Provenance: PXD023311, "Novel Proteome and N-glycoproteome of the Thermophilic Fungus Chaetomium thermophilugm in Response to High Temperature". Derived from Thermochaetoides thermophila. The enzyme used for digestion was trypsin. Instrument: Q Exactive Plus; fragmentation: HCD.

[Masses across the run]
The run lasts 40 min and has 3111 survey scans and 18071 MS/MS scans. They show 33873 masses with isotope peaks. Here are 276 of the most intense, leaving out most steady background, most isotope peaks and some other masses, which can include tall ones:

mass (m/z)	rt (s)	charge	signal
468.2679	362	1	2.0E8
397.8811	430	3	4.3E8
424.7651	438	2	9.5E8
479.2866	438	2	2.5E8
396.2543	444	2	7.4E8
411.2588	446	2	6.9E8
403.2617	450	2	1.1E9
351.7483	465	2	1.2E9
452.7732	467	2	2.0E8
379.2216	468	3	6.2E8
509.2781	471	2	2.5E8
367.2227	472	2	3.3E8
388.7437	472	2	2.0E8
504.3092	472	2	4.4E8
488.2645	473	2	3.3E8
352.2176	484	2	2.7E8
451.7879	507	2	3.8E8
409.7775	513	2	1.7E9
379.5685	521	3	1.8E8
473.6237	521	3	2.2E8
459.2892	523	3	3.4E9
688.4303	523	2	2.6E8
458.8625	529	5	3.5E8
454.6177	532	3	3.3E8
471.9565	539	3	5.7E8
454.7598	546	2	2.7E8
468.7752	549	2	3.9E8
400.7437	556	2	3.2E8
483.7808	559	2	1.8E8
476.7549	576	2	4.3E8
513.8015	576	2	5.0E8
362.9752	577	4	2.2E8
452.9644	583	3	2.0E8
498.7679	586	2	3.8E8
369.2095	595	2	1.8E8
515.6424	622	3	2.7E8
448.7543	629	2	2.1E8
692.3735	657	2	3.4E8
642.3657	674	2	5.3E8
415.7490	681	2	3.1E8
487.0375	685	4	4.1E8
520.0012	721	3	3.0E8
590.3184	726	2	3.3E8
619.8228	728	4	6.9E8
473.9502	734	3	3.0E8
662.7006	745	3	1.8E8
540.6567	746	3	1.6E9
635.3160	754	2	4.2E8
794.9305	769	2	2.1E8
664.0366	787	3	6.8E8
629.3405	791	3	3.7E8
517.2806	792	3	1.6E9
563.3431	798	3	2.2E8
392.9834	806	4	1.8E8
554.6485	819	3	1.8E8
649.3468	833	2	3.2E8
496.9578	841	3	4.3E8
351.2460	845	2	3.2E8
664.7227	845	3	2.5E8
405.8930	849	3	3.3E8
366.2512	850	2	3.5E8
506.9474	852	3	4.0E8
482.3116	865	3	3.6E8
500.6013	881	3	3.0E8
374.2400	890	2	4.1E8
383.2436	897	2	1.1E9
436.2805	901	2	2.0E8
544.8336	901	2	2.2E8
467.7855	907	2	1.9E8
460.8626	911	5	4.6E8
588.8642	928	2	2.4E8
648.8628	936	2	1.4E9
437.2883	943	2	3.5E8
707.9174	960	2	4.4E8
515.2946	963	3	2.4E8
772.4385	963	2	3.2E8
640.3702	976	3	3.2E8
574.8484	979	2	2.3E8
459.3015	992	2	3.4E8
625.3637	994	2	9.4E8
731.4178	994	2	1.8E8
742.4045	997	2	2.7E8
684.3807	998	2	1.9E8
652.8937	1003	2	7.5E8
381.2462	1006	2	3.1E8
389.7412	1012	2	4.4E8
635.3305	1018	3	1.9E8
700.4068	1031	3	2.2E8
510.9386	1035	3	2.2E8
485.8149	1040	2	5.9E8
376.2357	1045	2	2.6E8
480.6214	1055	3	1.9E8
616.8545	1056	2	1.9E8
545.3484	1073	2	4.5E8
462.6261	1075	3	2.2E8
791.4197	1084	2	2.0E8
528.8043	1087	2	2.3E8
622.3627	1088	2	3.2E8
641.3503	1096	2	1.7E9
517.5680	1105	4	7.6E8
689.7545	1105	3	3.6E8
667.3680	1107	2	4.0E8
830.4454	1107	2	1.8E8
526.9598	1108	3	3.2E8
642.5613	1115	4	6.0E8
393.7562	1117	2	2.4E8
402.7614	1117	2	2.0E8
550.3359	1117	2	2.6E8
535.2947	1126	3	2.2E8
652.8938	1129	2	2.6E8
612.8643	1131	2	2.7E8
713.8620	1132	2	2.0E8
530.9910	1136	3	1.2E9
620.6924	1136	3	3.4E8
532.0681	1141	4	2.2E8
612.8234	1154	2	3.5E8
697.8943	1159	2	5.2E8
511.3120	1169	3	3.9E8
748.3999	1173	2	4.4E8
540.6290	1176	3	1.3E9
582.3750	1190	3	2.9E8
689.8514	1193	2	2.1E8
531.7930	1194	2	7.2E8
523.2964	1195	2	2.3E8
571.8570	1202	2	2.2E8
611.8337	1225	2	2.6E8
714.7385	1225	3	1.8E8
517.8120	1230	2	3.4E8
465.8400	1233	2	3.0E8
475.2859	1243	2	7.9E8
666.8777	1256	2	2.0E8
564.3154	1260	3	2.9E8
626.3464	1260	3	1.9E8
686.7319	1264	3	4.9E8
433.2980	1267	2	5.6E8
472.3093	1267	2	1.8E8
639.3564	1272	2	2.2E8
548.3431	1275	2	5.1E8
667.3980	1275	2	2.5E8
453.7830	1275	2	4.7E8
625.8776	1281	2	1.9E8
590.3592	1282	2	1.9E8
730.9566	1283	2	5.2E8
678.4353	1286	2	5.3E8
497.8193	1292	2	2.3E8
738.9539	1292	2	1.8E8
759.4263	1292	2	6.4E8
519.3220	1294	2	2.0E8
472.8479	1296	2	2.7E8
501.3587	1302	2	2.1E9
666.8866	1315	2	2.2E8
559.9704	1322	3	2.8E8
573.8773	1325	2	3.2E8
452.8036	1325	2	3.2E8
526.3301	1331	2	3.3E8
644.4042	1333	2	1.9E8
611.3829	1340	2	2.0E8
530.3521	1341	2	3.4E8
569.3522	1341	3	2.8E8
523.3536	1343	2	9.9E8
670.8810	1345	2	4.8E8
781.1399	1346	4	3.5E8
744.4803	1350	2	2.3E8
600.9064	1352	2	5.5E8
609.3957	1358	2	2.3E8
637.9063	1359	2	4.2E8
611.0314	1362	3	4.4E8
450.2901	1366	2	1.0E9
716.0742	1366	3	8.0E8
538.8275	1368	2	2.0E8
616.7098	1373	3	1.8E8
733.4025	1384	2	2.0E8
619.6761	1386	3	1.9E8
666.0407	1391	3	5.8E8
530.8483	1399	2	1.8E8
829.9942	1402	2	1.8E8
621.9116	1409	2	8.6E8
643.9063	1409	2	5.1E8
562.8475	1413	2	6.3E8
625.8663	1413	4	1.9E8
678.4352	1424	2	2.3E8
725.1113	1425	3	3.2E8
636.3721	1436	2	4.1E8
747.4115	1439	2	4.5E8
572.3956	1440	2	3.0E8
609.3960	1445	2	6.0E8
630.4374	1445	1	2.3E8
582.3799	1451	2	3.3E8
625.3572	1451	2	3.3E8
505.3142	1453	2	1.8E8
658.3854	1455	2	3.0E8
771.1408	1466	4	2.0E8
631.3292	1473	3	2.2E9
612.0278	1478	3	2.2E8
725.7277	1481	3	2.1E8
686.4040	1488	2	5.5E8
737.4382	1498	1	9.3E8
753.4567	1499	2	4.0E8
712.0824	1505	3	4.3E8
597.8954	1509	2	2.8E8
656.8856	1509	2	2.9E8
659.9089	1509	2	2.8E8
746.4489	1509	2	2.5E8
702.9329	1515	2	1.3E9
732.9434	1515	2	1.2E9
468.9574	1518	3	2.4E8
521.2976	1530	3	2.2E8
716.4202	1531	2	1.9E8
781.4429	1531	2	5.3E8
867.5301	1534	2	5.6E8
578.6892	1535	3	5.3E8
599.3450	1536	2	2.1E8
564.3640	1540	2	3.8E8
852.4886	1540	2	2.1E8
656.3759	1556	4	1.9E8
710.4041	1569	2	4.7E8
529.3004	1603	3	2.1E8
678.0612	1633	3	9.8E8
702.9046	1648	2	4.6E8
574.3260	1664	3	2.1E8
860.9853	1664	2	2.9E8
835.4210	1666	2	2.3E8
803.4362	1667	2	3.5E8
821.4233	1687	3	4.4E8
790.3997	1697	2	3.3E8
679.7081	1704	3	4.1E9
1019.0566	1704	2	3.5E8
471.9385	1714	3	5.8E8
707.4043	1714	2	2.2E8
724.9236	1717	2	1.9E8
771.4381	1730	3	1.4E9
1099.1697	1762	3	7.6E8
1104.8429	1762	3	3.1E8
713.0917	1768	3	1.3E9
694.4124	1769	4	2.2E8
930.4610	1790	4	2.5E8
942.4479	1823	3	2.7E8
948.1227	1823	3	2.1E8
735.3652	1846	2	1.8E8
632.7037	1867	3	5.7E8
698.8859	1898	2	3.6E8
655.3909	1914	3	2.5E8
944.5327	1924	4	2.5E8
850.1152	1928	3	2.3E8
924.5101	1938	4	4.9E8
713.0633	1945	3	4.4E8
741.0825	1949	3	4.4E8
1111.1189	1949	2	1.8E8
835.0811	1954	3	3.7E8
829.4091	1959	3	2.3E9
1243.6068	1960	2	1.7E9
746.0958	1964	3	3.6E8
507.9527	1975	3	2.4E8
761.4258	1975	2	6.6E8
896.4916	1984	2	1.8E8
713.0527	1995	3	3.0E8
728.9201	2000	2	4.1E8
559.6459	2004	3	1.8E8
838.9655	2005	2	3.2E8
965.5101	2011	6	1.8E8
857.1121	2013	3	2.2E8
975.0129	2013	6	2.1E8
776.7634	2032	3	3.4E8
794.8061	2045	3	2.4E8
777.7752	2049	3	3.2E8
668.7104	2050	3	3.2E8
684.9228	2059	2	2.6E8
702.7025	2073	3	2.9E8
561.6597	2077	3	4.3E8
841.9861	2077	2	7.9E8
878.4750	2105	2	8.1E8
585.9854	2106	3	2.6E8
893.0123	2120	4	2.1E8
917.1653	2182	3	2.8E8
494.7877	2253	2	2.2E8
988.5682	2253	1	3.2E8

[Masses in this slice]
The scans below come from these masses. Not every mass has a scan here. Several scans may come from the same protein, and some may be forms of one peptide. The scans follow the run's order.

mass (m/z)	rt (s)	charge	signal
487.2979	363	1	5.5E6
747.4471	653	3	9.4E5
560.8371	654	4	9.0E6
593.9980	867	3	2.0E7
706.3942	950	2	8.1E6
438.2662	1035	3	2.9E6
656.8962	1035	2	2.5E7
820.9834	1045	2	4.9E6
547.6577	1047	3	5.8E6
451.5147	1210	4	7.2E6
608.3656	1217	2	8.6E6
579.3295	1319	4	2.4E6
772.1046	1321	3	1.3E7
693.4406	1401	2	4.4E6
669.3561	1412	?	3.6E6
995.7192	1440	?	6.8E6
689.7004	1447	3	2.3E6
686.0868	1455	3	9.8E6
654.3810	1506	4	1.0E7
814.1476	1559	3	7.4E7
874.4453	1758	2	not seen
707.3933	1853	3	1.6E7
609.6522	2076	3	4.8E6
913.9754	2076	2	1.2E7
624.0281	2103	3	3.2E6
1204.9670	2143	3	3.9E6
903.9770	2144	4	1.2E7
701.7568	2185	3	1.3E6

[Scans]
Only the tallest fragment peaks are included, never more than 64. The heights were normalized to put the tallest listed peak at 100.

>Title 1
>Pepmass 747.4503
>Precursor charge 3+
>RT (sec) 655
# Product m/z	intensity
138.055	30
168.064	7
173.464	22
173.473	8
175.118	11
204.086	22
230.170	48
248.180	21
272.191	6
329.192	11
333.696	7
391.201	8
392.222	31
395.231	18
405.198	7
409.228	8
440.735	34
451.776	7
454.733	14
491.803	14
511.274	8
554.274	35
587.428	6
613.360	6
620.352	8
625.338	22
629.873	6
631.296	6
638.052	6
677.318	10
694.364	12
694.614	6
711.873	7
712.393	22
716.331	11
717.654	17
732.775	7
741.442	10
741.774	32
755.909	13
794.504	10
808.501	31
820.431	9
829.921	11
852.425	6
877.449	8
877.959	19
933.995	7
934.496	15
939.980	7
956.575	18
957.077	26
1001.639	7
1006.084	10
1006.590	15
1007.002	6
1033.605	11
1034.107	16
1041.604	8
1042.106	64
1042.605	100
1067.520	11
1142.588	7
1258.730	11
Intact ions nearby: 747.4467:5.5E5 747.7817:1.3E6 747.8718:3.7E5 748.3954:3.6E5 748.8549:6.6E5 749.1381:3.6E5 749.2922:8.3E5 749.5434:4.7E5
Possible peptides:
1) (tmt)-K(tmt)ALTEQEK(tmt)PAQPGR (confidence 0.90)
Source protein: Amino-acid acetyltransferase, mitochondrial (CTHT_0032970, G0S5H4, Chaetomium thermophilum)
Annotation: y(1) (175.118), intact tag (230.170), y(3) (329.192), y(7)^2 (491.803), b(1) (587.428), y(9)^2 (620.352), y(6) (625.338), b(7)^2 (629.873), parent-H2O^3 (741.442), parent-NH3^3 (741.774), b(8)^2 (808.501), b(11)^2 (956.575), b(11)^2 isotope (957.077), b(5) (1001.639), b(13)^2 (1033.605), b(13)^2 isotope (1034.107), b(7) (1258.730)

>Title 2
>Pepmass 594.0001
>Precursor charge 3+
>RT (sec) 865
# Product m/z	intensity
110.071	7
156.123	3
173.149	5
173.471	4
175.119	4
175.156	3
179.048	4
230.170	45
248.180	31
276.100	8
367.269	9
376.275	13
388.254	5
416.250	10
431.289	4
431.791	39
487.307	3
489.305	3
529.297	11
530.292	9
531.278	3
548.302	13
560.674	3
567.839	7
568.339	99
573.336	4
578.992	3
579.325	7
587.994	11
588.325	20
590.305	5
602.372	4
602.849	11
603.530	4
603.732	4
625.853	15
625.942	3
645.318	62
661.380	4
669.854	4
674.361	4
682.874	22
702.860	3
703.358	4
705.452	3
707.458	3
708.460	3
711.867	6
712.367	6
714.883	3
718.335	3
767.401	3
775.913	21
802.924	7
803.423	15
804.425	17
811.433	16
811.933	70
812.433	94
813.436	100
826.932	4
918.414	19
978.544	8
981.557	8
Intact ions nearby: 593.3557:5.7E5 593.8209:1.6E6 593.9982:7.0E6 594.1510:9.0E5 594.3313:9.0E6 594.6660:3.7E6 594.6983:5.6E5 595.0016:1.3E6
Possible peptides:
1) (tmt)-WNN(deam)GTDEK(tmt)K(tmt) (confidence 0.99)
Source protein: ATP synthase subunit alpha (CTHT_0073120, G0SHR7, Chaetomium thermophilum)
Annotation: intact tag (230.170), y(2)^2 (367.269), y(1) (376.275), a(1) (388.254), b(1) (416.250), y(3)^2 (431.791), y(4)^2 (489.305), b(2) (530.292), y(6)^2 (568.339), parent-H2O^3 (587.994), parent-NH3^3 (588.325), y(7)^2 (625.853), b(3) (645.318), y(8)-NH3^2 (674.361), y(8)^2 (682.874), b(8)^2 (702.860), b(8)^2 isotope (703.358), b(6) (918.414)

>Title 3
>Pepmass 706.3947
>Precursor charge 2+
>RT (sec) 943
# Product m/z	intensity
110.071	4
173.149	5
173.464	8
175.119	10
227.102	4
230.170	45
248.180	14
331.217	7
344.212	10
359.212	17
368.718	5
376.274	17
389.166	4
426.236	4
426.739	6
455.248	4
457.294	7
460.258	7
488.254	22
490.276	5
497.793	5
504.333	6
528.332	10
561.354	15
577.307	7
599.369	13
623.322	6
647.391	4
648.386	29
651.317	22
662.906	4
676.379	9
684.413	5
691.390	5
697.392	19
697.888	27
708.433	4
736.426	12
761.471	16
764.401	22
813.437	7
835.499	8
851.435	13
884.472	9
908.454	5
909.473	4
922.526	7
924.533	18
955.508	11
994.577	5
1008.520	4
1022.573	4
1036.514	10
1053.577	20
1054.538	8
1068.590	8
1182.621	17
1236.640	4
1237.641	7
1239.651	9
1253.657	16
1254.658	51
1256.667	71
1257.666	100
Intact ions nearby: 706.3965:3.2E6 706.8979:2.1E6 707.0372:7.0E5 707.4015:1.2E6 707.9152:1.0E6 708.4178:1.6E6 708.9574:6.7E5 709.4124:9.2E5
Possible peptides:
1) (tmt)-EQ(deam)YLSGQK(tmt) (confidence 0.99)
Source protein: Large ribosomal subunit protein uL15 (CTHT_0067510, G0SGT6, Chaetomium thermophilum)
Annotation: intact tag (230.170), a(1) (331.217), b(1) (359.212), y(1) (376.274), a(2) (460.258), b(2) (488.254), y(2) (504.333), y(3) (561.354), a(3) (623.322), y(4) (648.386), b(3) (651.317), parent-H2O^2 (697.392), parent-H2O^2 isotope (697.888), y(5) (761.471), b(4) (764.401), b(5) (851.435), b(6) (908.454), y(6) (924.533), a(7) (1008.520), b(7) (1036.514), y(7) (1053.577)

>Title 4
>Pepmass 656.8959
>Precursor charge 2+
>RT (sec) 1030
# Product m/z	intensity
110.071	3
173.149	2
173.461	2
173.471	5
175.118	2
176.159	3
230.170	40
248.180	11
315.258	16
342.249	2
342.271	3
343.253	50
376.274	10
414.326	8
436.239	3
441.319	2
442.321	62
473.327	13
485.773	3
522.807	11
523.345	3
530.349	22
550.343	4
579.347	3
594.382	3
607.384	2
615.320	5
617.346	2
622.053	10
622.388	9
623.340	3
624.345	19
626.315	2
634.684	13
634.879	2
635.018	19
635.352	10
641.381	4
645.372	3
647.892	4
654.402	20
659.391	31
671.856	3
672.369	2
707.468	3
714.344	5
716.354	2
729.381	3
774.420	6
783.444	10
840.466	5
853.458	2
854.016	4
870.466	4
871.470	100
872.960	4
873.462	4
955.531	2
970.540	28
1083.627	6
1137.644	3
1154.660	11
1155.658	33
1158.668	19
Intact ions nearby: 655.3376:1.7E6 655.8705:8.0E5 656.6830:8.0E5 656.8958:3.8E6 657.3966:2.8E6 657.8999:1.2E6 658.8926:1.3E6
Possible peptides:
1) (tmt)-IVPDEGPK(tmt) (confidence 0.99)
Source protein: Uncharacterized protein (CTHT_0025920, G0S692, Chaetomium thermophilum)
Annotation: intact tag (230.170), a(1) (315.258), b(1) (343.253), y(1) (376.274), a(2) (414.326), y(6)^2 (436.239), b(2) (442.321), y(2) (473.327), y(7)^2 (485.773), y(3) (530.349), y(4)-H2O (641.381), parent-H2O^2 (647.892), b(4) (654.402), y(4) (659.391), y(5) (774.420), b(5) (783.444), b(6) (840.466), y(6)-H2O (853.458), y(6) (871.470), y(7) (970.540)

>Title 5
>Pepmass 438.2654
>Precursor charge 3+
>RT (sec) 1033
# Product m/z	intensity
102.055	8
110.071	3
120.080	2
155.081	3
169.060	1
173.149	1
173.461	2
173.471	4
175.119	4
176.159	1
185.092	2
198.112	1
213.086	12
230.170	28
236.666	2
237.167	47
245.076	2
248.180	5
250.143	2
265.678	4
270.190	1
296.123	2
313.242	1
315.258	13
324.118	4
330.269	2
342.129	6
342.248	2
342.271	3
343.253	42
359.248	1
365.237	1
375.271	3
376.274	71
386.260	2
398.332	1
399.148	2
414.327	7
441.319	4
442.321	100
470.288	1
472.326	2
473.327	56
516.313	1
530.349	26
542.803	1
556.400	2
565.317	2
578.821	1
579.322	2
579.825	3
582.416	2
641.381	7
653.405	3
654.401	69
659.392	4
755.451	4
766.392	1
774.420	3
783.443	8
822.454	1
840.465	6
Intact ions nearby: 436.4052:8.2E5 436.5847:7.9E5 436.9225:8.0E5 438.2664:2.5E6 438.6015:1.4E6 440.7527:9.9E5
Same neutral mass as scan 4, in a different charge state and at about the same time. Shared peaks include that scan's b(4), b(5), b(6), y(1), y(2), y(3), y(4) and y(5).
Possible peptides:
1) (tmt)-IVPDEGPK(tmt) (confidence 0.99)
Source protein: Uncharacterized protein (CTHT_0025920, G0S692, Chaetomium thermophilum)
Annotation: Imm-E (102.055), GP internal (155.081), PD-CO internal (185.092), PD internal (213.086), intact tag (230.170), y(2)^2 (237.167), DE internal (245.076), y(3)^2 (265.678), a(1) (315.258), PDE-H2O internal (324.118), PDE internal (342.129), b(1) (343.253), y(1)-NH3 (359.248), y(1) (376.274), PDEG internal (399.148), a(2) (414.327), b(2) (442.321), y(2) (473.327), y(3) (530.349), y(4)-H2O (641.381), b(4) (654.401), y(4) (659.392), a(5) (755.451), y(5) (774.420), b(5) (783.443), b(6)-H2O (822.454), b(6) (840.465)

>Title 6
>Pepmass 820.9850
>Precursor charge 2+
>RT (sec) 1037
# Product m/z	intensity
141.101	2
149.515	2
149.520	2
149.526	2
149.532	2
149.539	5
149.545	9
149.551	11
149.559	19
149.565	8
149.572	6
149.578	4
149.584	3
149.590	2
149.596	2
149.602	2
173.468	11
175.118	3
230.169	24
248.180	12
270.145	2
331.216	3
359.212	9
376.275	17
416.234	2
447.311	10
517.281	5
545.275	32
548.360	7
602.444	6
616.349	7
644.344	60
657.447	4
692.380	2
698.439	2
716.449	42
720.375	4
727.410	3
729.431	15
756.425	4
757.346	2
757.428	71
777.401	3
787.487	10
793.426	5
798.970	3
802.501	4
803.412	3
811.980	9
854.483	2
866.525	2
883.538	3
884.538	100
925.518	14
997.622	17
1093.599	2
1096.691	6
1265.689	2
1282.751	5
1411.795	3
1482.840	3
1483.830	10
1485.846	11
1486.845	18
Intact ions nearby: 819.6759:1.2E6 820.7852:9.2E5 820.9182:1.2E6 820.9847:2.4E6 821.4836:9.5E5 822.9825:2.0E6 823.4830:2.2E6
Possible peptides:
1) (tmt)-EGEVIPAPATAK(tmt) (confidence 0.99)
Source protein: Putative peroxisomal membrane protein (CTHT_0007200, G0RYM3, Chaetomium thermophilum)
Annotation: intact tag (230.169), PAT internal (270.145), a(1) (331.216), b(1) (359.212), y(1) (376.275), b(2) (416.234), y(2) (447.311), a(3) (517.281), b(3) (545.275), y(3) (548.360), a(4) (616.349), b(4) (644.344), y(5)-H2O (698.439), y(5) (716.449), a(5) (729.431), b(5) (757.428), y(6) (787.487), parent-H2O^2 (811.980), b(6) (854.483), y(7)-H2O (866.525), y(7) (884.538), b(7) (925.518), y(8) (997.622), b(9) (1093.599), y(9) (1096.691), b(11) (1265.689), y(11) (1282.751)

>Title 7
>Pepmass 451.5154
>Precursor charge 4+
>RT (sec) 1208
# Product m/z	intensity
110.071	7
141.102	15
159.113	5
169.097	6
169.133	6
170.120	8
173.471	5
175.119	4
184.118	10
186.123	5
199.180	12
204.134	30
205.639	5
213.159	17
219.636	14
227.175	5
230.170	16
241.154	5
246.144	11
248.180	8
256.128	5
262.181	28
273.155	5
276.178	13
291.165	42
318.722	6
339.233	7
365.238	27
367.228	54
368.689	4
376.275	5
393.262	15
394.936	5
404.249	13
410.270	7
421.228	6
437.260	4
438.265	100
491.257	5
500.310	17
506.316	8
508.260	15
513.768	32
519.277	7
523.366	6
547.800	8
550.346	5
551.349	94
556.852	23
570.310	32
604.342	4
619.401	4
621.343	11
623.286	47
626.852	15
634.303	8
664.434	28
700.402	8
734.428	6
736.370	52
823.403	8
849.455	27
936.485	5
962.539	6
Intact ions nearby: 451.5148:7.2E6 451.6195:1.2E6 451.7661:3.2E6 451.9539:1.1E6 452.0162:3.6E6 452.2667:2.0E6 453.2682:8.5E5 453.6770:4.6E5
Possible peptides:
1) (tmt)-HALIIYD(cam)DLSK(tmt) (confidence 0.35)
2) (tmt)-HALIIYDD(cam)LSK(tmt) (confidence 0.35)
Same sequence; the site is what is uncertain.
Source protein: ATP synthase subunit alpha (CTHT_0073120, G0SHR7, Chaetomium thermophilum), if the peptide is right
Annotation for the leading candidate: Imm-H (110.071), b(1)^2 (184.118), LI-CO internal (199.180), b(2)^2 (219.636), LI internal (227.175), intact tag (230.170), b(3)^2 (276.178), a(1) (339.233), b(1) (367.228), y(1) (376.275), a(2) (410.270), b(2) (438.265), y(6)^2 (513.768), b(3) (551.349), y(7)^2 (570.310), y(8)^2 (626.852), b(4) (664.434)

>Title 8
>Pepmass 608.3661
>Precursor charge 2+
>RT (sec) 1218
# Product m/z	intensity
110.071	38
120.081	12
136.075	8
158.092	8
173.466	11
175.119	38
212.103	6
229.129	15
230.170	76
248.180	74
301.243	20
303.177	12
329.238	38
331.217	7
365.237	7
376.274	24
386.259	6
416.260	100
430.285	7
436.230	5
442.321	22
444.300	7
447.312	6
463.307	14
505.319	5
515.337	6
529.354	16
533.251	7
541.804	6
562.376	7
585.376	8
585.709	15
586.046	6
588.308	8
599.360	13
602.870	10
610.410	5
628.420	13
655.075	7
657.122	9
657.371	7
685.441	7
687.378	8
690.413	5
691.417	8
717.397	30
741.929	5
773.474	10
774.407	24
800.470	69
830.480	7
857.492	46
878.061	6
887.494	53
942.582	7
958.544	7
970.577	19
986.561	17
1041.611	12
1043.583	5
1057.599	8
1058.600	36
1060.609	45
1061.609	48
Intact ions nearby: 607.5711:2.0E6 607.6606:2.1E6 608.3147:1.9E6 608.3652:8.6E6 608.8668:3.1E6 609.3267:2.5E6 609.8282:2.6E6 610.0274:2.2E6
Possible peptides:
1) (tmt)-VLSVGDGIAR (confidence 0.99)
Source protein: ATP synthase subunit alpha (CTHT_0073120, G0SHR7, Chaetomium thermophilum)
Annotation: y(1)-NH3 (158.092), y(1) (175.119), y(2)-NH3 (229.129), intact tag (230.170), a(1) (301.243), b(1) (329.238), y(4) (416.260), b(2) (442.321), b(3) (529.354), y(6) (588.308), parent-H2O^2 (599.360), b(4)-H2O (610.410), b(4) (628.420), b(5) (685.441), y(7) (687.378), y(8) (774.407), b(6) (800.470), b(7) (857.492), y(9) (887.494), a(8) (942.582), b(8) (970.577), b(9) (1041.611)

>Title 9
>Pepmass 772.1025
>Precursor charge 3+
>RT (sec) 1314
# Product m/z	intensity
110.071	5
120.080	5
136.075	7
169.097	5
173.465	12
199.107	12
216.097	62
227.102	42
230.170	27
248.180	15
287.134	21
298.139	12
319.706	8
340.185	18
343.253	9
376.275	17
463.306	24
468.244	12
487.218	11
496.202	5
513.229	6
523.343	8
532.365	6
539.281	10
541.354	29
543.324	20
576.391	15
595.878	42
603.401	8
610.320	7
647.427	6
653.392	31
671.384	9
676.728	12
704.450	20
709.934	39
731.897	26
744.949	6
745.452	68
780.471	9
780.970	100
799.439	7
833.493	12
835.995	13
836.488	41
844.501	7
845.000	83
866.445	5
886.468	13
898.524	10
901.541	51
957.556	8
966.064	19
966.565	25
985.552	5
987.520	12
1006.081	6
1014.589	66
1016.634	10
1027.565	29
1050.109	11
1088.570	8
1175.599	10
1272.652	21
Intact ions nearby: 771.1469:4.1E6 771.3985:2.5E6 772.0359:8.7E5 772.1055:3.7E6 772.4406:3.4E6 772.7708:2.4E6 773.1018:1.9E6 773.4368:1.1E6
Possible peptides:
1) TNAPEIQAAIDK(tmt)EGAISK(tmt) (confidence 0.99)
Source protein: ATP synthase subunit alpha (CTHT_0073120, G0SHR7, Chaetomium thermophilum)
Annotation: AP internal (169.097), PE-CO internal (199.107), b(2) (216.097), PE internal (227.102), intact tag (230.170), b(3) (287.134), APE internal (298.139), PEI internal (340.185), y(1) (376.275), y(2) (463.306), PEIQ internal (468.244), b(5)-NH3 (496.202), b(5) (513.229), PEIQA internal (539.281), y(3) (576.391), y(7)^2 (595.878), PEIQAA internal (610.320), y(4) (647.427), y(8)^2 (653.392), y(15)^3 (676.728), y(5) (704.450), y(9)^2 (709.934), y(10)^2 (745.452), y(11)^2 (780.970), y(6) (833.493), y(12)-H2O^2 (835.995), y(12)-NH3^2 (836.488), y(12)^2 (845.000), y(13)^2 (901.541), y(14)-NH3^2 (957.556), y(14)^2 (966.064), y(14)^2 isotope (966.565), y(15)-NH3^2 (1006.081), y(15)^2 (1014.589), y(16)^2 (1050.109)

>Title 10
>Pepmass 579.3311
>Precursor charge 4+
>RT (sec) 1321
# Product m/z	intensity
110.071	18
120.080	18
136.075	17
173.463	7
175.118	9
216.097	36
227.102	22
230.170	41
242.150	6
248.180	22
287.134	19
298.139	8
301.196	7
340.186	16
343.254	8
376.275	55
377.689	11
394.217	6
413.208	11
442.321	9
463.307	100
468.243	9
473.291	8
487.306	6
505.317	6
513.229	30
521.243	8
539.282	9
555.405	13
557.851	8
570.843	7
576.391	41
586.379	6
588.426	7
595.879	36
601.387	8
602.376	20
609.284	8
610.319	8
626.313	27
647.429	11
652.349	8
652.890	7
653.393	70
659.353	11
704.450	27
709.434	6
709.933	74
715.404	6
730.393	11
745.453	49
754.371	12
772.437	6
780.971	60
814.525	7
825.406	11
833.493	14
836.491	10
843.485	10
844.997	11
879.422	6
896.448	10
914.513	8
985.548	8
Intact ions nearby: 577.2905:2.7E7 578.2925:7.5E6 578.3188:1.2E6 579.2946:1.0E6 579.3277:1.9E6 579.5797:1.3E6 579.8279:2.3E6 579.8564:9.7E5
The same neutral mass as scan 9, in a different charge state and at about the same time. The peaks in common include scan 9's y(5), y(6), y(7)^2, y(8)^2, y(9)^2, y(10)^2, y(11)^2 and y(12)^2.
Possible peptides:
1) TNAPEIQAAIDK(tmt)EGAISK(tmt) (confidence 0.99)
Source protein: ATP synthase subunit alpha (CTHT_0073120, G0SHR7, Chaetomium thermophilum)
Annotation: b(2) (216.097), PE internal (227.102), intact tag (230.170), IQ internal (242.150), b(3) (287.134), APE internal (298.139), PEI internal (340.186), y(1) (376.275), y(2) (463.307), PEIQ internal (468.243), DK(tmt) internal (473.291), K(tmt)E internal (487.306), b(5) (513.229), PEIQA internal (539.282), y(3) (576.391), IDK(tmt) internal (586.379), y(7)^2 (595.879), b(6)-NH3 (609.284), PEIQAA internal (610.319), b(6) (626.313), y(4) (647.429), y(8)^2 (653.393), DK(tmt)EG internal (659.353), y(5) (704.450), y(9)^2 (709.933), y(10)^2 (745.453), b(7) (754.371), y(11)^2 (780.971), b(8) (825.406), y(6) (833.493), y(12)-NH3^2 (836.491), y(12)^2 (844.997), b(9)-NH3 (879.422), b(9) (896.448)

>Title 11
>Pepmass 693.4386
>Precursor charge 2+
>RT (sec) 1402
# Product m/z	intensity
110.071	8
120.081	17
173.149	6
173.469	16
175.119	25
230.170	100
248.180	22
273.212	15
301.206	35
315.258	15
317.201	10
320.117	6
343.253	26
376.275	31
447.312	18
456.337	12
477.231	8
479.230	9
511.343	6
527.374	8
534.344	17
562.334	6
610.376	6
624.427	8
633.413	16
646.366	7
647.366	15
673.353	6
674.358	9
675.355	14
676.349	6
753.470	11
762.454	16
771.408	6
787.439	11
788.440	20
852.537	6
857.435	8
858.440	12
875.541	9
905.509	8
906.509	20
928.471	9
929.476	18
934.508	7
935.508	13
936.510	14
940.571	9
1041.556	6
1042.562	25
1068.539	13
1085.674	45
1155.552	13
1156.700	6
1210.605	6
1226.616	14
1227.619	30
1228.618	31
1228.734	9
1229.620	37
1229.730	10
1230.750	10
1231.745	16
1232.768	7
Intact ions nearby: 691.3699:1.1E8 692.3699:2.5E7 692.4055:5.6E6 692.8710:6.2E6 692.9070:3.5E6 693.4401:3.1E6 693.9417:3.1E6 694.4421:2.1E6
Possible peptides:
1) (tmt)-APLLEVSAK(tmt) (confidence 0.99)
Source protein: Exocyst complex component SEC5 (CTHT_0033650, G0S5U5, Chaetomium thermophilum)
Annotation: intact tag (230.170), a(1) (273.212), b(1) (301.206), y(1) (376.275), y(2) (447.312), b(3) (511.343), y(3) (534.344), b(4) (624.427), y(4) (633.413), b(5) (753.470), y(5) (762.454), b(6) (852.537), y(6) (875.541), y(8) (1085.674)

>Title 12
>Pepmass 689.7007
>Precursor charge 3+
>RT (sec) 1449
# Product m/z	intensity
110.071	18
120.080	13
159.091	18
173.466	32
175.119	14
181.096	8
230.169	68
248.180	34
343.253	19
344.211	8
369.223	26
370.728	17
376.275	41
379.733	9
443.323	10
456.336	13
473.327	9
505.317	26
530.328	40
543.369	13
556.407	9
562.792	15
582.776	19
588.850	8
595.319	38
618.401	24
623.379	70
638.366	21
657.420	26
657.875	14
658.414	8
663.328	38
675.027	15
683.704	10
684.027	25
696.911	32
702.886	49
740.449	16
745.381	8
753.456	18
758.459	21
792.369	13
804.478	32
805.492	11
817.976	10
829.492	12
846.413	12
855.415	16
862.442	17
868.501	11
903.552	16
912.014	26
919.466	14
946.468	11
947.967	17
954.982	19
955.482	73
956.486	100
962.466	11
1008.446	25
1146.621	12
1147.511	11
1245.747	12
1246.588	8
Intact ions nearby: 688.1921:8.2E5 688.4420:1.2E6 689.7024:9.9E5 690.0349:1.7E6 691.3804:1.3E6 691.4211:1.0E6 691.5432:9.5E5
Possible peptides:
1) (tmt)-NGFDETDRVWLEK(tmt) (confidence 0.99)
Source protein: GAF domain-containing protein (CTHT_0052430, G0SDN7, Chaetomium thermophilum)
Annotation: Imm-F (120.080), Imm-W (159.091), intact tag (230.169), b(1) (344.211), y(1) (376.275), y(2) (505.317), y(6)^2 (530.328), b(8)^2 (582.776), y(3) (618.401), y(8)^2 (638.366), b(4) (663.328), parent-NH3^3 (684.027), y(9)^2 (702.886), b(5) (792.369), y(4) (804.478), b(12)^2 (846.413), y(12)^2 (862.442), y(5) (903.552), b(7) (1008.446), b(8)-NH3 (1147.511), b(9)-NH3 (1246.588)

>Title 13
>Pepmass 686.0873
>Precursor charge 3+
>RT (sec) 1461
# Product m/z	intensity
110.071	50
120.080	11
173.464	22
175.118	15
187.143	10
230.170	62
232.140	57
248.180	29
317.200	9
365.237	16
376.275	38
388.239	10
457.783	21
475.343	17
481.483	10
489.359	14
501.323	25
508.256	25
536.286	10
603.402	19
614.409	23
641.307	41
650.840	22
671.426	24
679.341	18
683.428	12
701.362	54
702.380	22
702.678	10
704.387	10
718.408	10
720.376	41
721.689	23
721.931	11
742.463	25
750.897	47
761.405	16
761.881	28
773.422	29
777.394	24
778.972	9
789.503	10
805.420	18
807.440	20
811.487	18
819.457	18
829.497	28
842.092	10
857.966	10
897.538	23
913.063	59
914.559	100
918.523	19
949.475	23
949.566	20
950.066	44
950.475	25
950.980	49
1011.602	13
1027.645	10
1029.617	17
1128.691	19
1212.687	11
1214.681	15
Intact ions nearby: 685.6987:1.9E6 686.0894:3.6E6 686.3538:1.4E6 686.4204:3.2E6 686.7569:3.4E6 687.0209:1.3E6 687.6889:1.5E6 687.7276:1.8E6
Possible peptides:
1) (tmt)-SALIGASVTIPIK(tmt)DGR (confidence 0.99)
Source protein: Uncharacterized protein (CTHT_0025920, G0S692, Chaetomium thermophilum)
Annotation: y(1) (175.118), intact tag (230.170), y(2) (232.140), b(1) (317.200), b(2) (388.239), y(6)^2 (457.783), b(3) (501.323), b(4) (614.409), b(5) (671.426), PIK(tmt)D internal (683.428), y(12)^2 (721.931), b(6) (742.463), b(7)-H2O (811.487), b(7) (829.497), y(6)-NH3 (897.538), b(14)^2 (913.063), y(6) (914.559), b(9)-H2O (1011.602), y(7) (1027.645), b(9) (1029.617), y(8) (1128.691)

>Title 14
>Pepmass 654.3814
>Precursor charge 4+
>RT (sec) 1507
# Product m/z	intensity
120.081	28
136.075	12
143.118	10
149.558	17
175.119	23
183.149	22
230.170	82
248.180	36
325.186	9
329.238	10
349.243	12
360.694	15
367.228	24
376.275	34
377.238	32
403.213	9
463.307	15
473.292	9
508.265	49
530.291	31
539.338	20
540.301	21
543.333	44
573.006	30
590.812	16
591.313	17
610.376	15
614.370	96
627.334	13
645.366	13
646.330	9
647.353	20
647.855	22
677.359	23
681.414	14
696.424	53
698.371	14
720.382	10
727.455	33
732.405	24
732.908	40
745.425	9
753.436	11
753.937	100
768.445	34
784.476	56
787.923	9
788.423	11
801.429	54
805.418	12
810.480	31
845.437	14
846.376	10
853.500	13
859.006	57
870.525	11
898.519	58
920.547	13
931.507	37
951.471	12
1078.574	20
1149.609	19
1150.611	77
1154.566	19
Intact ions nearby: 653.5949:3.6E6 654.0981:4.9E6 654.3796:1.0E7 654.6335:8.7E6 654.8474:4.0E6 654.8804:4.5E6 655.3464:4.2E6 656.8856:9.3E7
Possible peptides:
1) (tmt)-VVDALGNPID(cam)GK(tmt)GPINYK(tmt) (confidence 0.30)
Source protein: ATP synthase subunit alpha (CTHT_0073120, G0SHR7, Chaetomium thermophilum), if the peptide is right
Annotation: Imm-Y (136.075), intact tag (230.170), NPI internal (325.186), b(1) (329.238), y(1) (376.275), y(2) (539.338), b(3) (543.333), y(11)^3 (573.006), b(4) (614.370), b(5) (727.455), y(9)-NH3^2 (745.425), y(9)^2 (753.937), b(6) (784.476), y(10)^2 (810.480), y(11)^2 (859.006), a(7) (870.525), b(7) (898.519), y(6) (920.547)

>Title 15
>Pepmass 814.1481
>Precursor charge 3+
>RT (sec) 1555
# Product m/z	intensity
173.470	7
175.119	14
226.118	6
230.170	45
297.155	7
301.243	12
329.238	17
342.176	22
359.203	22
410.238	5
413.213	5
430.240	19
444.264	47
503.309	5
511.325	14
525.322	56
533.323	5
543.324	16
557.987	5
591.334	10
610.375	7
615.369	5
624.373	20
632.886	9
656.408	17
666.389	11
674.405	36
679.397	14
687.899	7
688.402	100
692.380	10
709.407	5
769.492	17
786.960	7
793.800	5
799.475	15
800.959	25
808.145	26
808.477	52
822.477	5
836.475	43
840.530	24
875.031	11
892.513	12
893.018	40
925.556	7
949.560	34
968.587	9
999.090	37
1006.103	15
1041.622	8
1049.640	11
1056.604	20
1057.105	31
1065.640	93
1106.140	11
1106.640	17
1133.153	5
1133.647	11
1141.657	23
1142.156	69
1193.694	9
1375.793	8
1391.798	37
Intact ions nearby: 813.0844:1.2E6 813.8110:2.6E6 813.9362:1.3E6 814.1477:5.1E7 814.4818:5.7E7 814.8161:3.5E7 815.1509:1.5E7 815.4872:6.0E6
Possible peptides:
1) (tmt)-VDFTK(tmt)PTQPQALLLAPSR (confidence 0.99)
Source protein: RNA helicase (CTHT_0052410, G0SDN5, Chaetomium thermophilum)
Annotation: y(1) (175.119), QP internal (226.118), intact tag (230.170), PQA internal (297.155), a(1) (301.243), b(1) (329.238), y(3)-NH3 (342.176), y(3) (359.203), PQAL internal (410.238), y(4)-NH3 (413.213), y(4) (430.240), b(2) (444.264), b(5)^2 (525.322), y(10)^2 (533.323), y(5) (543.324), b(3) (591.334), b(7)-H2O^2 (615.369), b(7)^2 (624.373), y(6) (656.408), b(8)-H2O^2 (679.397), b(8)^2 (688.402), b(4) (692.380), y(7) (769.492), b(10)^2 (800.959), parent-H2O^3 (808.145), parent-NH3^3 (808.477), b(11)^2 (836.475), y(8) (840.530), y(14)^2 (875.031), b(12)^2 (893.018), y(15)^2 (925.556), b(13)^2 (949.560), y(9) (968.587), y(16)^2 (999.090), b(14)^2 (1006.103), b(15)^2 (1041.622), b(5) (1049.640), y(17)^2 (1056.604), y(17)^2 isotope (1057.105), y(10) (1065.640), y(11) (1193.694), b(8) (1375.793), y(13) (1391.798)

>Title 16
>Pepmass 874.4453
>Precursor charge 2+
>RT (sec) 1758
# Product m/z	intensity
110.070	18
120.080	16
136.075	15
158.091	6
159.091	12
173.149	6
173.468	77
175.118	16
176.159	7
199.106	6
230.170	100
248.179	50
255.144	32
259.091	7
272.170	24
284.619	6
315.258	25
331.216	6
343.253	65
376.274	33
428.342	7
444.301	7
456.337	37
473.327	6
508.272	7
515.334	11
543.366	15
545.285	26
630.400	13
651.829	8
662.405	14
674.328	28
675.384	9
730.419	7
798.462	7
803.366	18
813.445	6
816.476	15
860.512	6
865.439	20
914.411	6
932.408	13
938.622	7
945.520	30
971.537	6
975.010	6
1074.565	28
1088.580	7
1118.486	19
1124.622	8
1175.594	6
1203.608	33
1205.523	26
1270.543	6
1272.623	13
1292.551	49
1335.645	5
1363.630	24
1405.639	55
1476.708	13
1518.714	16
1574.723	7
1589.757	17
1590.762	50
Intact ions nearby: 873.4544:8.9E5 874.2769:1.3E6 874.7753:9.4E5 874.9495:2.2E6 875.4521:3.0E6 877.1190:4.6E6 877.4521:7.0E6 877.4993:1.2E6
Possible peptides:
1) (tmt)-LLSSWEEEC(cam)IPR (confidence 0.99)
Source protein: Putative RNA polymerase II transcription factor (CTHT_0043170, G0SAR0, Chaetomium thermophilum)
Annotation: y(1)-NH3 (158.091), Imm-W (159.091), y(1) (175.118), intact tag (230.170), y(2)-NH3 (255.144), EE internal (259.091), y(2) (272.170), a(1) (315.258), b(1) (343.253), a(2) (428.342), b(2) (456.337), b(3) (543.366), y(4) (545.285), b(4) (630.400), y(5) (674.328), b(5)-H2O (798.462), y(6) (803.366), b(5) (816.476), parent-H2O^2 (865.439), y(7)-H2O (914.411), y(7) (932.408), b(6) (945.520), b(7) (1074.565), y(8) (1118.486), b(8) (1203.608), y(9) (1205.523), y(10) (1292.551), a(9) (1335.645), b(9) (1363.630), y(11) (1405.639), b(10) (1476.708)

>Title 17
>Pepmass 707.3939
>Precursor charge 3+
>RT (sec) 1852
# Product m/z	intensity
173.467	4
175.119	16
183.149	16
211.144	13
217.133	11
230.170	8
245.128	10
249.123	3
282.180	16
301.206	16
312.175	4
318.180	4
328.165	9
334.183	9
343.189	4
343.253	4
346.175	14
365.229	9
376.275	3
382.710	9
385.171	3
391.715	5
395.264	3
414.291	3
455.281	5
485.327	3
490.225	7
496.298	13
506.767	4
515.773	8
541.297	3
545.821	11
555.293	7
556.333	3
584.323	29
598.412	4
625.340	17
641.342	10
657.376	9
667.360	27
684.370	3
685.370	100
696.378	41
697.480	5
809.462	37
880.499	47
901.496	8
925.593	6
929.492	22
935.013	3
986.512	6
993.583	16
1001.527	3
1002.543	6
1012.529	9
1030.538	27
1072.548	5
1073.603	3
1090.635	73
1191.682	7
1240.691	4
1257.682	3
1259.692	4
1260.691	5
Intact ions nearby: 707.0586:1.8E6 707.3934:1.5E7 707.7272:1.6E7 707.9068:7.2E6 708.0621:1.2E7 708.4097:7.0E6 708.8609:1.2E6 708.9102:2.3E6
Possible peptides:
1) (tmt)-APGETPFTPLALAELAHR (confidence 0.99)
Source protein: Succinate-semialdehyde dehydrogenase (CTHT_0073510, G0SHV5, Chaetomium thermophilum)
Annotation: y(1) (175.119), PL-CO internal (183.149), PL internal (211.144), PF-CO internal (217.133), intact tag (230.170), PF internal (245.128), FT internal (249.123), PLA internal (282.180), b(1) (301.206), y(2) (312.175), TPF-H2O internal (328.165), TPF internal (346.175), PGET internal (385.171), PLAL internal (395.264), b(3) (455.281), y(4) (496.298), y(10)^2 (545.821), b(4) (584.323), y(5) (625.340), a(5) (657.376), b(5)-H2O (667.360), b(5) (685.370), y(6) (696.378), y(7) (809.462), y(8) (880.499), a(7) (901.496), b(7) (929.492), y(9) (993.583), a(8) (1002.543), b(8)-H2O (1012.529), b(8) (1030.538), y(10)-NH3 (1073.603), y(10) (1090.635), y(11) (1191.682)

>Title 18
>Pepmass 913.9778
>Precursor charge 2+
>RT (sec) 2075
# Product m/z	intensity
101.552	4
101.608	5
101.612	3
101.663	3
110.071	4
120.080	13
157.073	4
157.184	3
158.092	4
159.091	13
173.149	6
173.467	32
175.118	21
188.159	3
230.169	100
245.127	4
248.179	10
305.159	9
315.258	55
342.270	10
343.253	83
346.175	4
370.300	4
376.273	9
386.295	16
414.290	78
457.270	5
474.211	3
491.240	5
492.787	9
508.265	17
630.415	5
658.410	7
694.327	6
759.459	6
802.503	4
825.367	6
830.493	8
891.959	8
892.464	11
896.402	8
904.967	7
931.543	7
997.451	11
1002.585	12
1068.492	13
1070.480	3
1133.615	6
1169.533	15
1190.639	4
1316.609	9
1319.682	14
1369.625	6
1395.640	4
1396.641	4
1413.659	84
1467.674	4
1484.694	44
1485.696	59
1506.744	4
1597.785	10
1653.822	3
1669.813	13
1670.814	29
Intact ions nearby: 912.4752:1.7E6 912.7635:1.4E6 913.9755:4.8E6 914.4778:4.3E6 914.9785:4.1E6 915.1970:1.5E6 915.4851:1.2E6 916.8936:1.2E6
Possible peptides:
1) (tmt)-IAPFTATAMGEWFR (confidence 0.99)
Source protein: ATP synthase subunit alpha (CTHT_0073120, G0SHR7, Chaetomium thermophilum)
Annotation: Imm-F (120.080), y(1)-NH3 (158.092), Imm-W (159.091), y(1) (175.118), intact tag (230.169), PF internal (245.127), y(2)-NH3 (305.159), a(1) (315.258), b(1) (343.253), PFT internal (346.175), a(2) (386.295), b(2) (414.290), y(3)-NH3 (491.240), y(3) (508.265), a(4) (630.415), b(4) (658.410), y(5) (694.327), b(5) (759.459), a(6) (802.503), y(6) (825.367), b(6) (830.493), y(7) (896.402), parent-H2O^2 (904.967), b(7) (931.543), y(8) (997.451), b(8) (1002.585), y(9) (1068.492), b(9) (1133.615), y(10) (1169.533), b(10) (1190.639), y(11) (1316.609), b(11) (1319.682), y(12)-H2O (1395.640), y(12)-NH3 (1396.641), y(12) (1413.659), y(13)-NH3 (1467.674), y(13) (1484.694), y(13) isotope (1485.696)

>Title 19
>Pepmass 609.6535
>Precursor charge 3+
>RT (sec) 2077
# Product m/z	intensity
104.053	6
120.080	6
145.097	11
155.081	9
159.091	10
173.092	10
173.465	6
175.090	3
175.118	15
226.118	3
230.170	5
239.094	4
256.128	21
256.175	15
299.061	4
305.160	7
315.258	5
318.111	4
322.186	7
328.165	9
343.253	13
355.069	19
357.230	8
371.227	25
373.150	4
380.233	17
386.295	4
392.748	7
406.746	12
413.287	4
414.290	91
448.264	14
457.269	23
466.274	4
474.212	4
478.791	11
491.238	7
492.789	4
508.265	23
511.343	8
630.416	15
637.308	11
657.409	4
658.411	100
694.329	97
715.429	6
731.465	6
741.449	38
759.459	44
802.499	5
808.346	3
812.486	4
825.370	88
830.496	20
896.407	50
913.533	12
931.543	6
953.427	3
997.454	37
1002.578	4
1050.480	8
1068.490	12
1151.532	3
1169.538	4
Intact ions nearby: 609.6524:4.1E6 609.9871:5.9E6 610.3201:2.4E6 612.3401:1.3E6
Same neutral mass as scan 18, in a different charge state and at about the same time. The peaks in common include that scan's y(1), y(3), y(5), y(6), y(7), y(8), y(9) and y(10).
Possible peptides:
1) (tmt)-IAPFTATAMGEWFR (confidence 0.99)
Source protein: ATP synthase subunit alpha (CTHT_0073120, G0SHR7, Chaetomium thermophilum)
Annotation: Imm-M (104.053), Imm-F (120.080), TA-CO internal (145.097), TA-H2O internal (155.081), Imm-W (159.091), TA internal (173.092), y(1) (175.118), intact tag (230.170), y(2)-NH3 (305.160), a(1) (315.258), MGE internal (318.111), y(2) (322.186), b(1) (343.253), GEW internal (373.150), a(2) (386.295), b(2) (414.290), y(3)-NH3 (491.238), y(3) (508.265), b(3) (511.343), a(4) (630.416), y(4) (637.308), b(4) (658.411), y(5) (694.329), a(5) (731.465), b(5)-H2O (741.449), b(5) (759.459), a(6) (802.499), y(6)-NH3 (808.346), b(6)-H2O (812.486), y(6) (825.370), b(6) (830.496), y(7) (896.407), b(7)-H2O (913.533), b(7) (931.543), y(8) (997.454), b(8) (1002.578), y(9)-H2O (1050.480), y(9) (1068.490), y(10)-H2O (1151.532), y(10) (1169.538)

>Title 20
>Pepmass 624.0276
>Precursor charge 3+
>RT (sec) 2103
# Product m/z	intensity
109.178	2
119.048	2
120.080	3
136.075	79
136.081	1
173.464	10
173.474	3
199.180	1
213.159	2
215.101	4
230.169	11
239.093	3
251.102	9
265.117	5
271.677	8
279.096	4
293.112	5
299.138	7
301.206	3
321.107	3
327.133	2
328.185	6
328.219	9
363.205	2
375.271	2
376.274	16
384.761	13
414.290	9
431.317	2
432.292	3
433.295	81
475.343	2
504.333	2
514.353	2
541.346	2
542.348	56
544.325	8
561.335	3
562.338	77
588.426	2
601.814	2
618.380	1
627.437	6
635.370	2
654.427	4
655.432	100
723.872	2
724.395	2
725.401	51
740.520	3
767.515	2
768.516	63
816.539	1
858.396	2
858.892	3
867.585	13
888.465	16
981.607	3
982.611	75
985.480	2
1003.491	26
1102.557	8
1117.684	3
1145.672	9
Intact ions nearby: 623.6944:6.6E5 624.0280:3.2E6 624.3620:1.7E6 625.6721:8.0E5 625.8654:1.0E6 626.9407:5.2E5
Possible peptides:
1) (tmt)-ALQLLVDYYEGK(tmt) (confidence 0.99)
Source protein: RNA cytidine acetyltransferase (NAT10, G0S273, Chaetomium thermophilum)
Annotation: Imm-Y (136.075), LV internal (213.159), VD internal (215.101), intact tag (230.169), DY-CO internal (251.102), YE-CO internal (265.117), DY internal (279.096), YE internal (293.112), YY-CO internal (299.138), b(1) (301.206), YY internal (327.133), LVD internal (328.185), y(4)^2 (363.205), y(1) (376.274), b(2) (414.290), y(2) (433.295), a(3) (514.353), b(3) (542.348), y(3)-H2O (544.325), y(3) (562.338), a(4) (627.437), b(4) (655.432), y(4) (725.401), a(5) (740.520), b(5) (768.516), b(6) (867.585), y(5) (888.465), b(7) (982.611), y(6)-H2O (985.480), y(6) (1003.491), y(7) (1102.557), a(8) (1117.684), b(8) (1145.672)

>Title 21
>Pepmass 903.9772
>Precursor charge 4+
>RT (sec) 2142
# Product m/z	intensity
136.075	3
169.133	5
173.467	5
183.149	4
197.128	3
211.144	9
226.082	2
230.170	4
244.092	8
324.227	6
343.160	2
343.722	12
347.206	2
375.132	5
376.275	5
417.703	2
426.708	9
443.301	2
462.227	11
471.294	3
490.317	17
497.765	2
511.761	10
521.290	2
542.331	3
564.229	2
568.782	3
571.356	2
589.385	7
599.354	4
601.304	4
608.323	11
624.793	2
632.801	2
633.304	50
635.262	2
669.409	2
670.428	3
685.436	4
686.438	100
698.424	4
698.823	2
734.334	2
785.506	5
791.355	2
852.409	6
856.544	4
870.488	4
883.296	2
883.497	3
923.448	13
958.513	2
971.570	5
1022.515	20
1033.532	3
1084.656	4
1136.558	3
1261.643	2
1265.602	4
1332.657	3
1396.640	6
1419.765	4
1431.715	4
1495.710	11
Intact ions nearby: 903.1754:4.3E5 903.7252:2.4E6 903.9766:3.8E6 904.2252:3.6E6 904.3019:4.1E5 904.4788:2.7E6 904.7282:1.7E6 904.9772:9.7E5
Possible peptides:
1) (tmt)-QYSPM(ox)AVNEMVPLIFAGVN(deam)GYLDAVPVNK(tmt) isolated at M+1 (confidence 0.90)
Source protein: ATP synthase subunit alpha (CTHT_0073120, G0SHR7, Chaetomium thermophilum)
Annotation: Imm-Y (136.075), VP-CO internal (169.133), PL-CO internal (183.149), VP internal (197.128), PL internal (211.144), NE-H2O internal (226.082), intact tag (230.170), NE internal (244.092), PLI internal (324.227), VNE internal (343.160), y(4)^2 (343.722), NEM internal (375.132), y(1) (376.275), PLIF internal (471.294), y(2) (490.317), b(2) (521.290), PLIFA internal (542.331), y(3) (589.385), PLIFAG internal (599.354), b(3) (608.323), y(4)-NH3 (669.409), y(4) (686.438), y(5) (785.506), b(5) (852.409), y(6) (856.544), b(6) (923.448), b(7)-CH4SO (958.513), y(7) (971.570), b(7) (1022.515), y(8) (1084.656), b(8) (1136.558), b(9) (1265.602), b(10) (1396.640), y(11) (1419.765), b(11)-CH4SO (1431.715), b(11) (1495.710)

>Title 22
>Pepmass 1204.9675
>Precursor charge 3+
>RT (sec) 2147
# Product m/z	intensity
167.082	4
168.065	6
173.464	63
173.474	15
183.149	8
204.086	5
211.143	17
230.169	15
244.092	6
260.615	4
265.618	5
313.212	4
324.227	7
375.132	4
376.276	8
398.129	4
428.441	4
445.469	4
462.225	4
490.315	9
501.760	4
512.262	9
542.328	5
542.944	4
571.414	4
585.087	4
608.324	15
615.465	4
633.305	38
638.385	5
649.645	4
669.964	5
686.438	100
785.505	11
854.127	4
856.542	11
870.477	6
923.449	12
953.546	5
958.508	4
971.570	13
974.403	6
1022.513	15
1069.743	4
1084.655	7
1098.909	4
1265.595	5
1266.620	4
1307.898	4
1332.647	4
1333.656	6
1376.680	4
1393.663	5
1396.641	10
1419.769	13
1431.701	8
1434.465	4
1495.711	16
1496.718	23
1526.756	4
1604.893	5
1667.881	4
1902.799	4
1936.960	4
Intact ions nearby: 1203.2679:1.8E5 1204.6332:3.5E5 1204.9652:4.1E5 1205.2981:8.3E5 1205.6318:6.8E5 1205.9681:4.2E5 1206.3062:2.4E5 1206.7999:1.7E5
Possible peptides:
1) (tmt)-QYSPM(ox)AVNEMVPLIFAGVN(deam)GYLDAVPVNK(tmt) isolated at M+1 (confidence 0.90)
Source protein: ATP synthase subunit alpha (CTHT_0073120, G0SHR7, Chaetomium thermophilum)
Annotation: intact tag (230.169), PLI internal (324.227), NEM internal (375.132), y(1) (376.276), y(2) (490.315), PLIFA internal (542.328), b(3) (608.324), y(4) (686.438), y(5) (785.505), y(6) (856.542), b(6) (923.449), y(7)-H2O (953.546), y(7) (971.570), b(7) (1022.513), y(8) (1084.655), b(9) (1265.595), b(10)-CH4SO (1332.647), b(10)-CH4SO isotope (1333.656), b(10) (1396.641), y(11) (1419.769), b(11) (1495.711), b(11) isotope (1496.718)

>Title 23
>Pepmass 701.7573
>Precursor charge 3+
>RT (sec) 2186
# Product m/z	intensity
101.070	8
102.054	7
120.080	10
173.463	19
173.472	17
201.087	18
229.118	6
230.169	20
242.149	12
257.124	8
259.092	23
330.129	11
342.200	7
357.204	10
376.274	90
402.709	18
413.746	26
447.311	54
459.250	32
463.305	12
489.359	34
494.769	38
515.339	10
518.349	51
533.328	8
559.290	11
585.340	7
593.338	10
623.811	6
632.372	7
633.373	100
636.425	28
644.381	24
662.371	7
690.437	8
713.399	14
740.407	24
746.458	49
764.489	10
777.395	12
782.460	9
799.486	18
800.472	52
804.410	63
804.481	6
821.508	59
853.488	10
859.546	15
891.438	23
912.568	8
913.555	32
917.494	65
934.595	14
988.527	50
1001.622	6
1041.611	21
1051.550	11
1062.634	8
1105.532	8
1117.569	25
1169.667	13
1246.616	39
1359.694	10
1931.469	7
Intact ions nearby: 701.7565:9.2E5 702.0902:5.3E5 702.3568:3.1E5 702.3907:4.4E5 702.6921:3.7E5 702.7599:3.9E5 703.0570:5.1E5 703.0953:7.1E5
Possible peptides:
1) (tmt)-Q(deam)IQTVIQQIGQFIK(tmt) (confidence 0.80)
2) (tmt)-QIQ(deam)TVIQQIGQFIK(tmt) (confidence 0.15)
Same sequence; the site is what is uncertain.
Source protein: RNA helicase (CTHT_0052410, G0SDN5, Chaetomium thermophilum)
Annotation for the leading candidate: Imm-Q (101.070), Imm-F (120.080), intact tag (230.169), y(1) (376.274), y(2) (489.359), y(3) (636.425), y(4) (764.489), b(5)-H2O (782.460), b(5) (800.472), y(5)-NH3 (804.481), y(5) (821.508), b(6) (913.555), y(6) (934.595), b(7) (1041.611), b(8) (1169.667)

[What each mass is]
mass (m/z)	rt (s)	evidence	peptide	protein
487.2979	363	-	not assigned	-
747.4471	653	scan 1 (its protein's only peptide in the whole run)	(tmt)-K(tmt)ALTEQEK(tmt)PAQPGR	Amino-acid acetyltransferase, mitochondrial (G0S5H4) (rests on one peptide)
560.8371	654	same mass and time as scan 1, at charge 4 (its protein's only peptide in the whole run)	(tmt)-K(tmt)ALTEQEK(tmt)PAQPGR	Amino-acid acetyltransferase, mitochondrial (G0S5H4) (rests on one peptide)
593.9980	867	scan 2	(tmt)-WNN(deam)GTDEK(tmt)K(tmt)	ATP synthase subunit alpha (G0SHR7)
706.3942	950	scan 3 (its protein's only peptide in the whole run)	(tmt)-EQ(deam)YLSGQK(tmt)	Large ribosomal subunit protein uL15 (G0SGT6) (rests on one peptide)
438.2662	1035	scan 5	(tmt)-IVPDEGPK(tmt)	Uncharacterized protein (G0S692)
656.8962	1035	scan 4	(tmt)-IVPDEGPK(tmt)	Uncharacterized protein (G0S692)
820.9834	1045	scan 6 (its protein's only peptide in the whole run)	(tmt)-EGEVIPAPATAK(tmt)	Putative peroxisomal membrane protein (G0RYM3) (rests on one peptide)
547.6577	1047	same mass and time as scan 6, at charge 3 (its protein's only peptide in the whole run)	(tmt)-EGEVIPAPATAK(tmt)	Putative peroxisomal membrane protein (G0RYM3) (rests on one peptide)
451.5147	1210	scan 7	(tmt)-HALIIYD(cam)DLSK(tmt) (only a guess)	ATP synthase subunit alpha (G0SHR7), if the peptide is right
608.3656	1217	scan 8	(tmt)-VLSVGDGIAR	ATP synthase subunit alpha (G0SHR7)
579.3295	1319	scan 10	TNAPEIQAAIDK(tmt)EGAISK(tmt)	ATP synthase subunit alpha (G0SHR7)
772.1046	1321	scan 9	TNAPEIQAAIDK(tmt)EGAISK(tmt)	ATP synthase subunit alpha (G0SHR7)
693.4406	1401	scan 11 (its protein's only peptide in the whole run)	(tmt)-APLLEVSAK(tmt)	Exocyst complex component SEC5 (G0S5U5) (rests on one peptide)
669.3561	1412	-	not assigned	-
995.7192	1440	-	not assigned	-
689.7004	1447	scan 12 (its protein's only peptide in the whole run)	(tmt)-NGFDETDRVWLEK(tmt)	GAF domain-containing protein (G0SDN7) (rests on one peptide)
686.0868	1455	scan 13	(tmt)-SALIGASVTIPIK(tmt)DGR	Uncharacterized protein (G0S692)
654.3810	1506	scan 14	(tmt)-VVDALGNPID(cam)GK(tmt)GPINYK(tmt) (only a guess)	ATP synthase subunit alpha (G0SHR7), if the peptide is right
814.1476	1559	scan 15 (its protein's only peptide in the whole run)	(tmt)-VDFTK(tmt)PTQPQALLLAPSR	RNA helicase (G0SDN5) (rests on one peptide)
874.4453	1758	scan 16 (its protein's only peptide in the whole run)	(tmt)-LLSSWEEEC(cam)IPR	Putative RNA polymerase II transcription factor (G0SAR0) (rests on one peptide)
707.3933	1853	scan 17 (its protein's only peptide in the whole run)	(tmt)-APGETPFTPLALAELAHR	Succinate-semialdehyde dehydrogenase (G0SHV5) (rests on one peptide)
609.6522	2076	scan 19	(tmt)-IAPFTATAMGEWFR	ATP synthase subunit alpha (G0SHR7)
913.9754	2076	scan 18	(tmt)-IAPFTATAMGEWFR	ATP synthase subunit alpha (G0SHR7)
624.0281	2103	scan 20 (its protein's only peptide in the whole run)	(tmt)-ALQLLVDYYEGK(tmt)	NAT10 (rests on one peptide)
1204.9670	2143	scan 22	(tmt)-QYSPM(ox)AVNEMVPLIFAGVN(deam)GYLDAVPVNK(tmt) isolated at M+1	ATP synthase subunit alpha (G0SHR7)
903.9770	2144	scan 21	(tmt)-QYSPM(ox)AVNEMVPLIFAGVN(deam)GYLDAVPVNK(tmt) isolated at M+1	ATP synthase subunit alpha (G0SHR7)
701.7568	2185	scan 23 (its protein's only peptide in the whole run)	(tmt)-Q(deam)IQTVIQQIGQFIK(tmt) (site uncertain)	RNA helicase (G0SDN5) (rests on one peptide)

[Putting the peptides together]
- Scans 2, 8, 9, 10, 18, 19, 21 and 22: 5 peptides of ATP synthase subunit alpha (CTHT_0073120, G0SHR7, Chaetomium thermophilum). These scans cover residues 72-81, 230-238, 286-299, 473-501 and 515-532 of its 552 residues. Scans 7 and 14 may belong here too.
- Scans 4, 5 and 13: 2 peptides of Uncharacterized protein (CTHT_0025920, G0S692, Chaetomium thermophilum). These scans cover residues 74-81 and 102-117 of its 149 residues.
- Scans 15 and 23: 2 peptides of RNA helicase (CTHT_0052410, G0SDN5, Chaetomium thermophilum). These scans cover residues 236-253 and 258-271 of its 580 residues.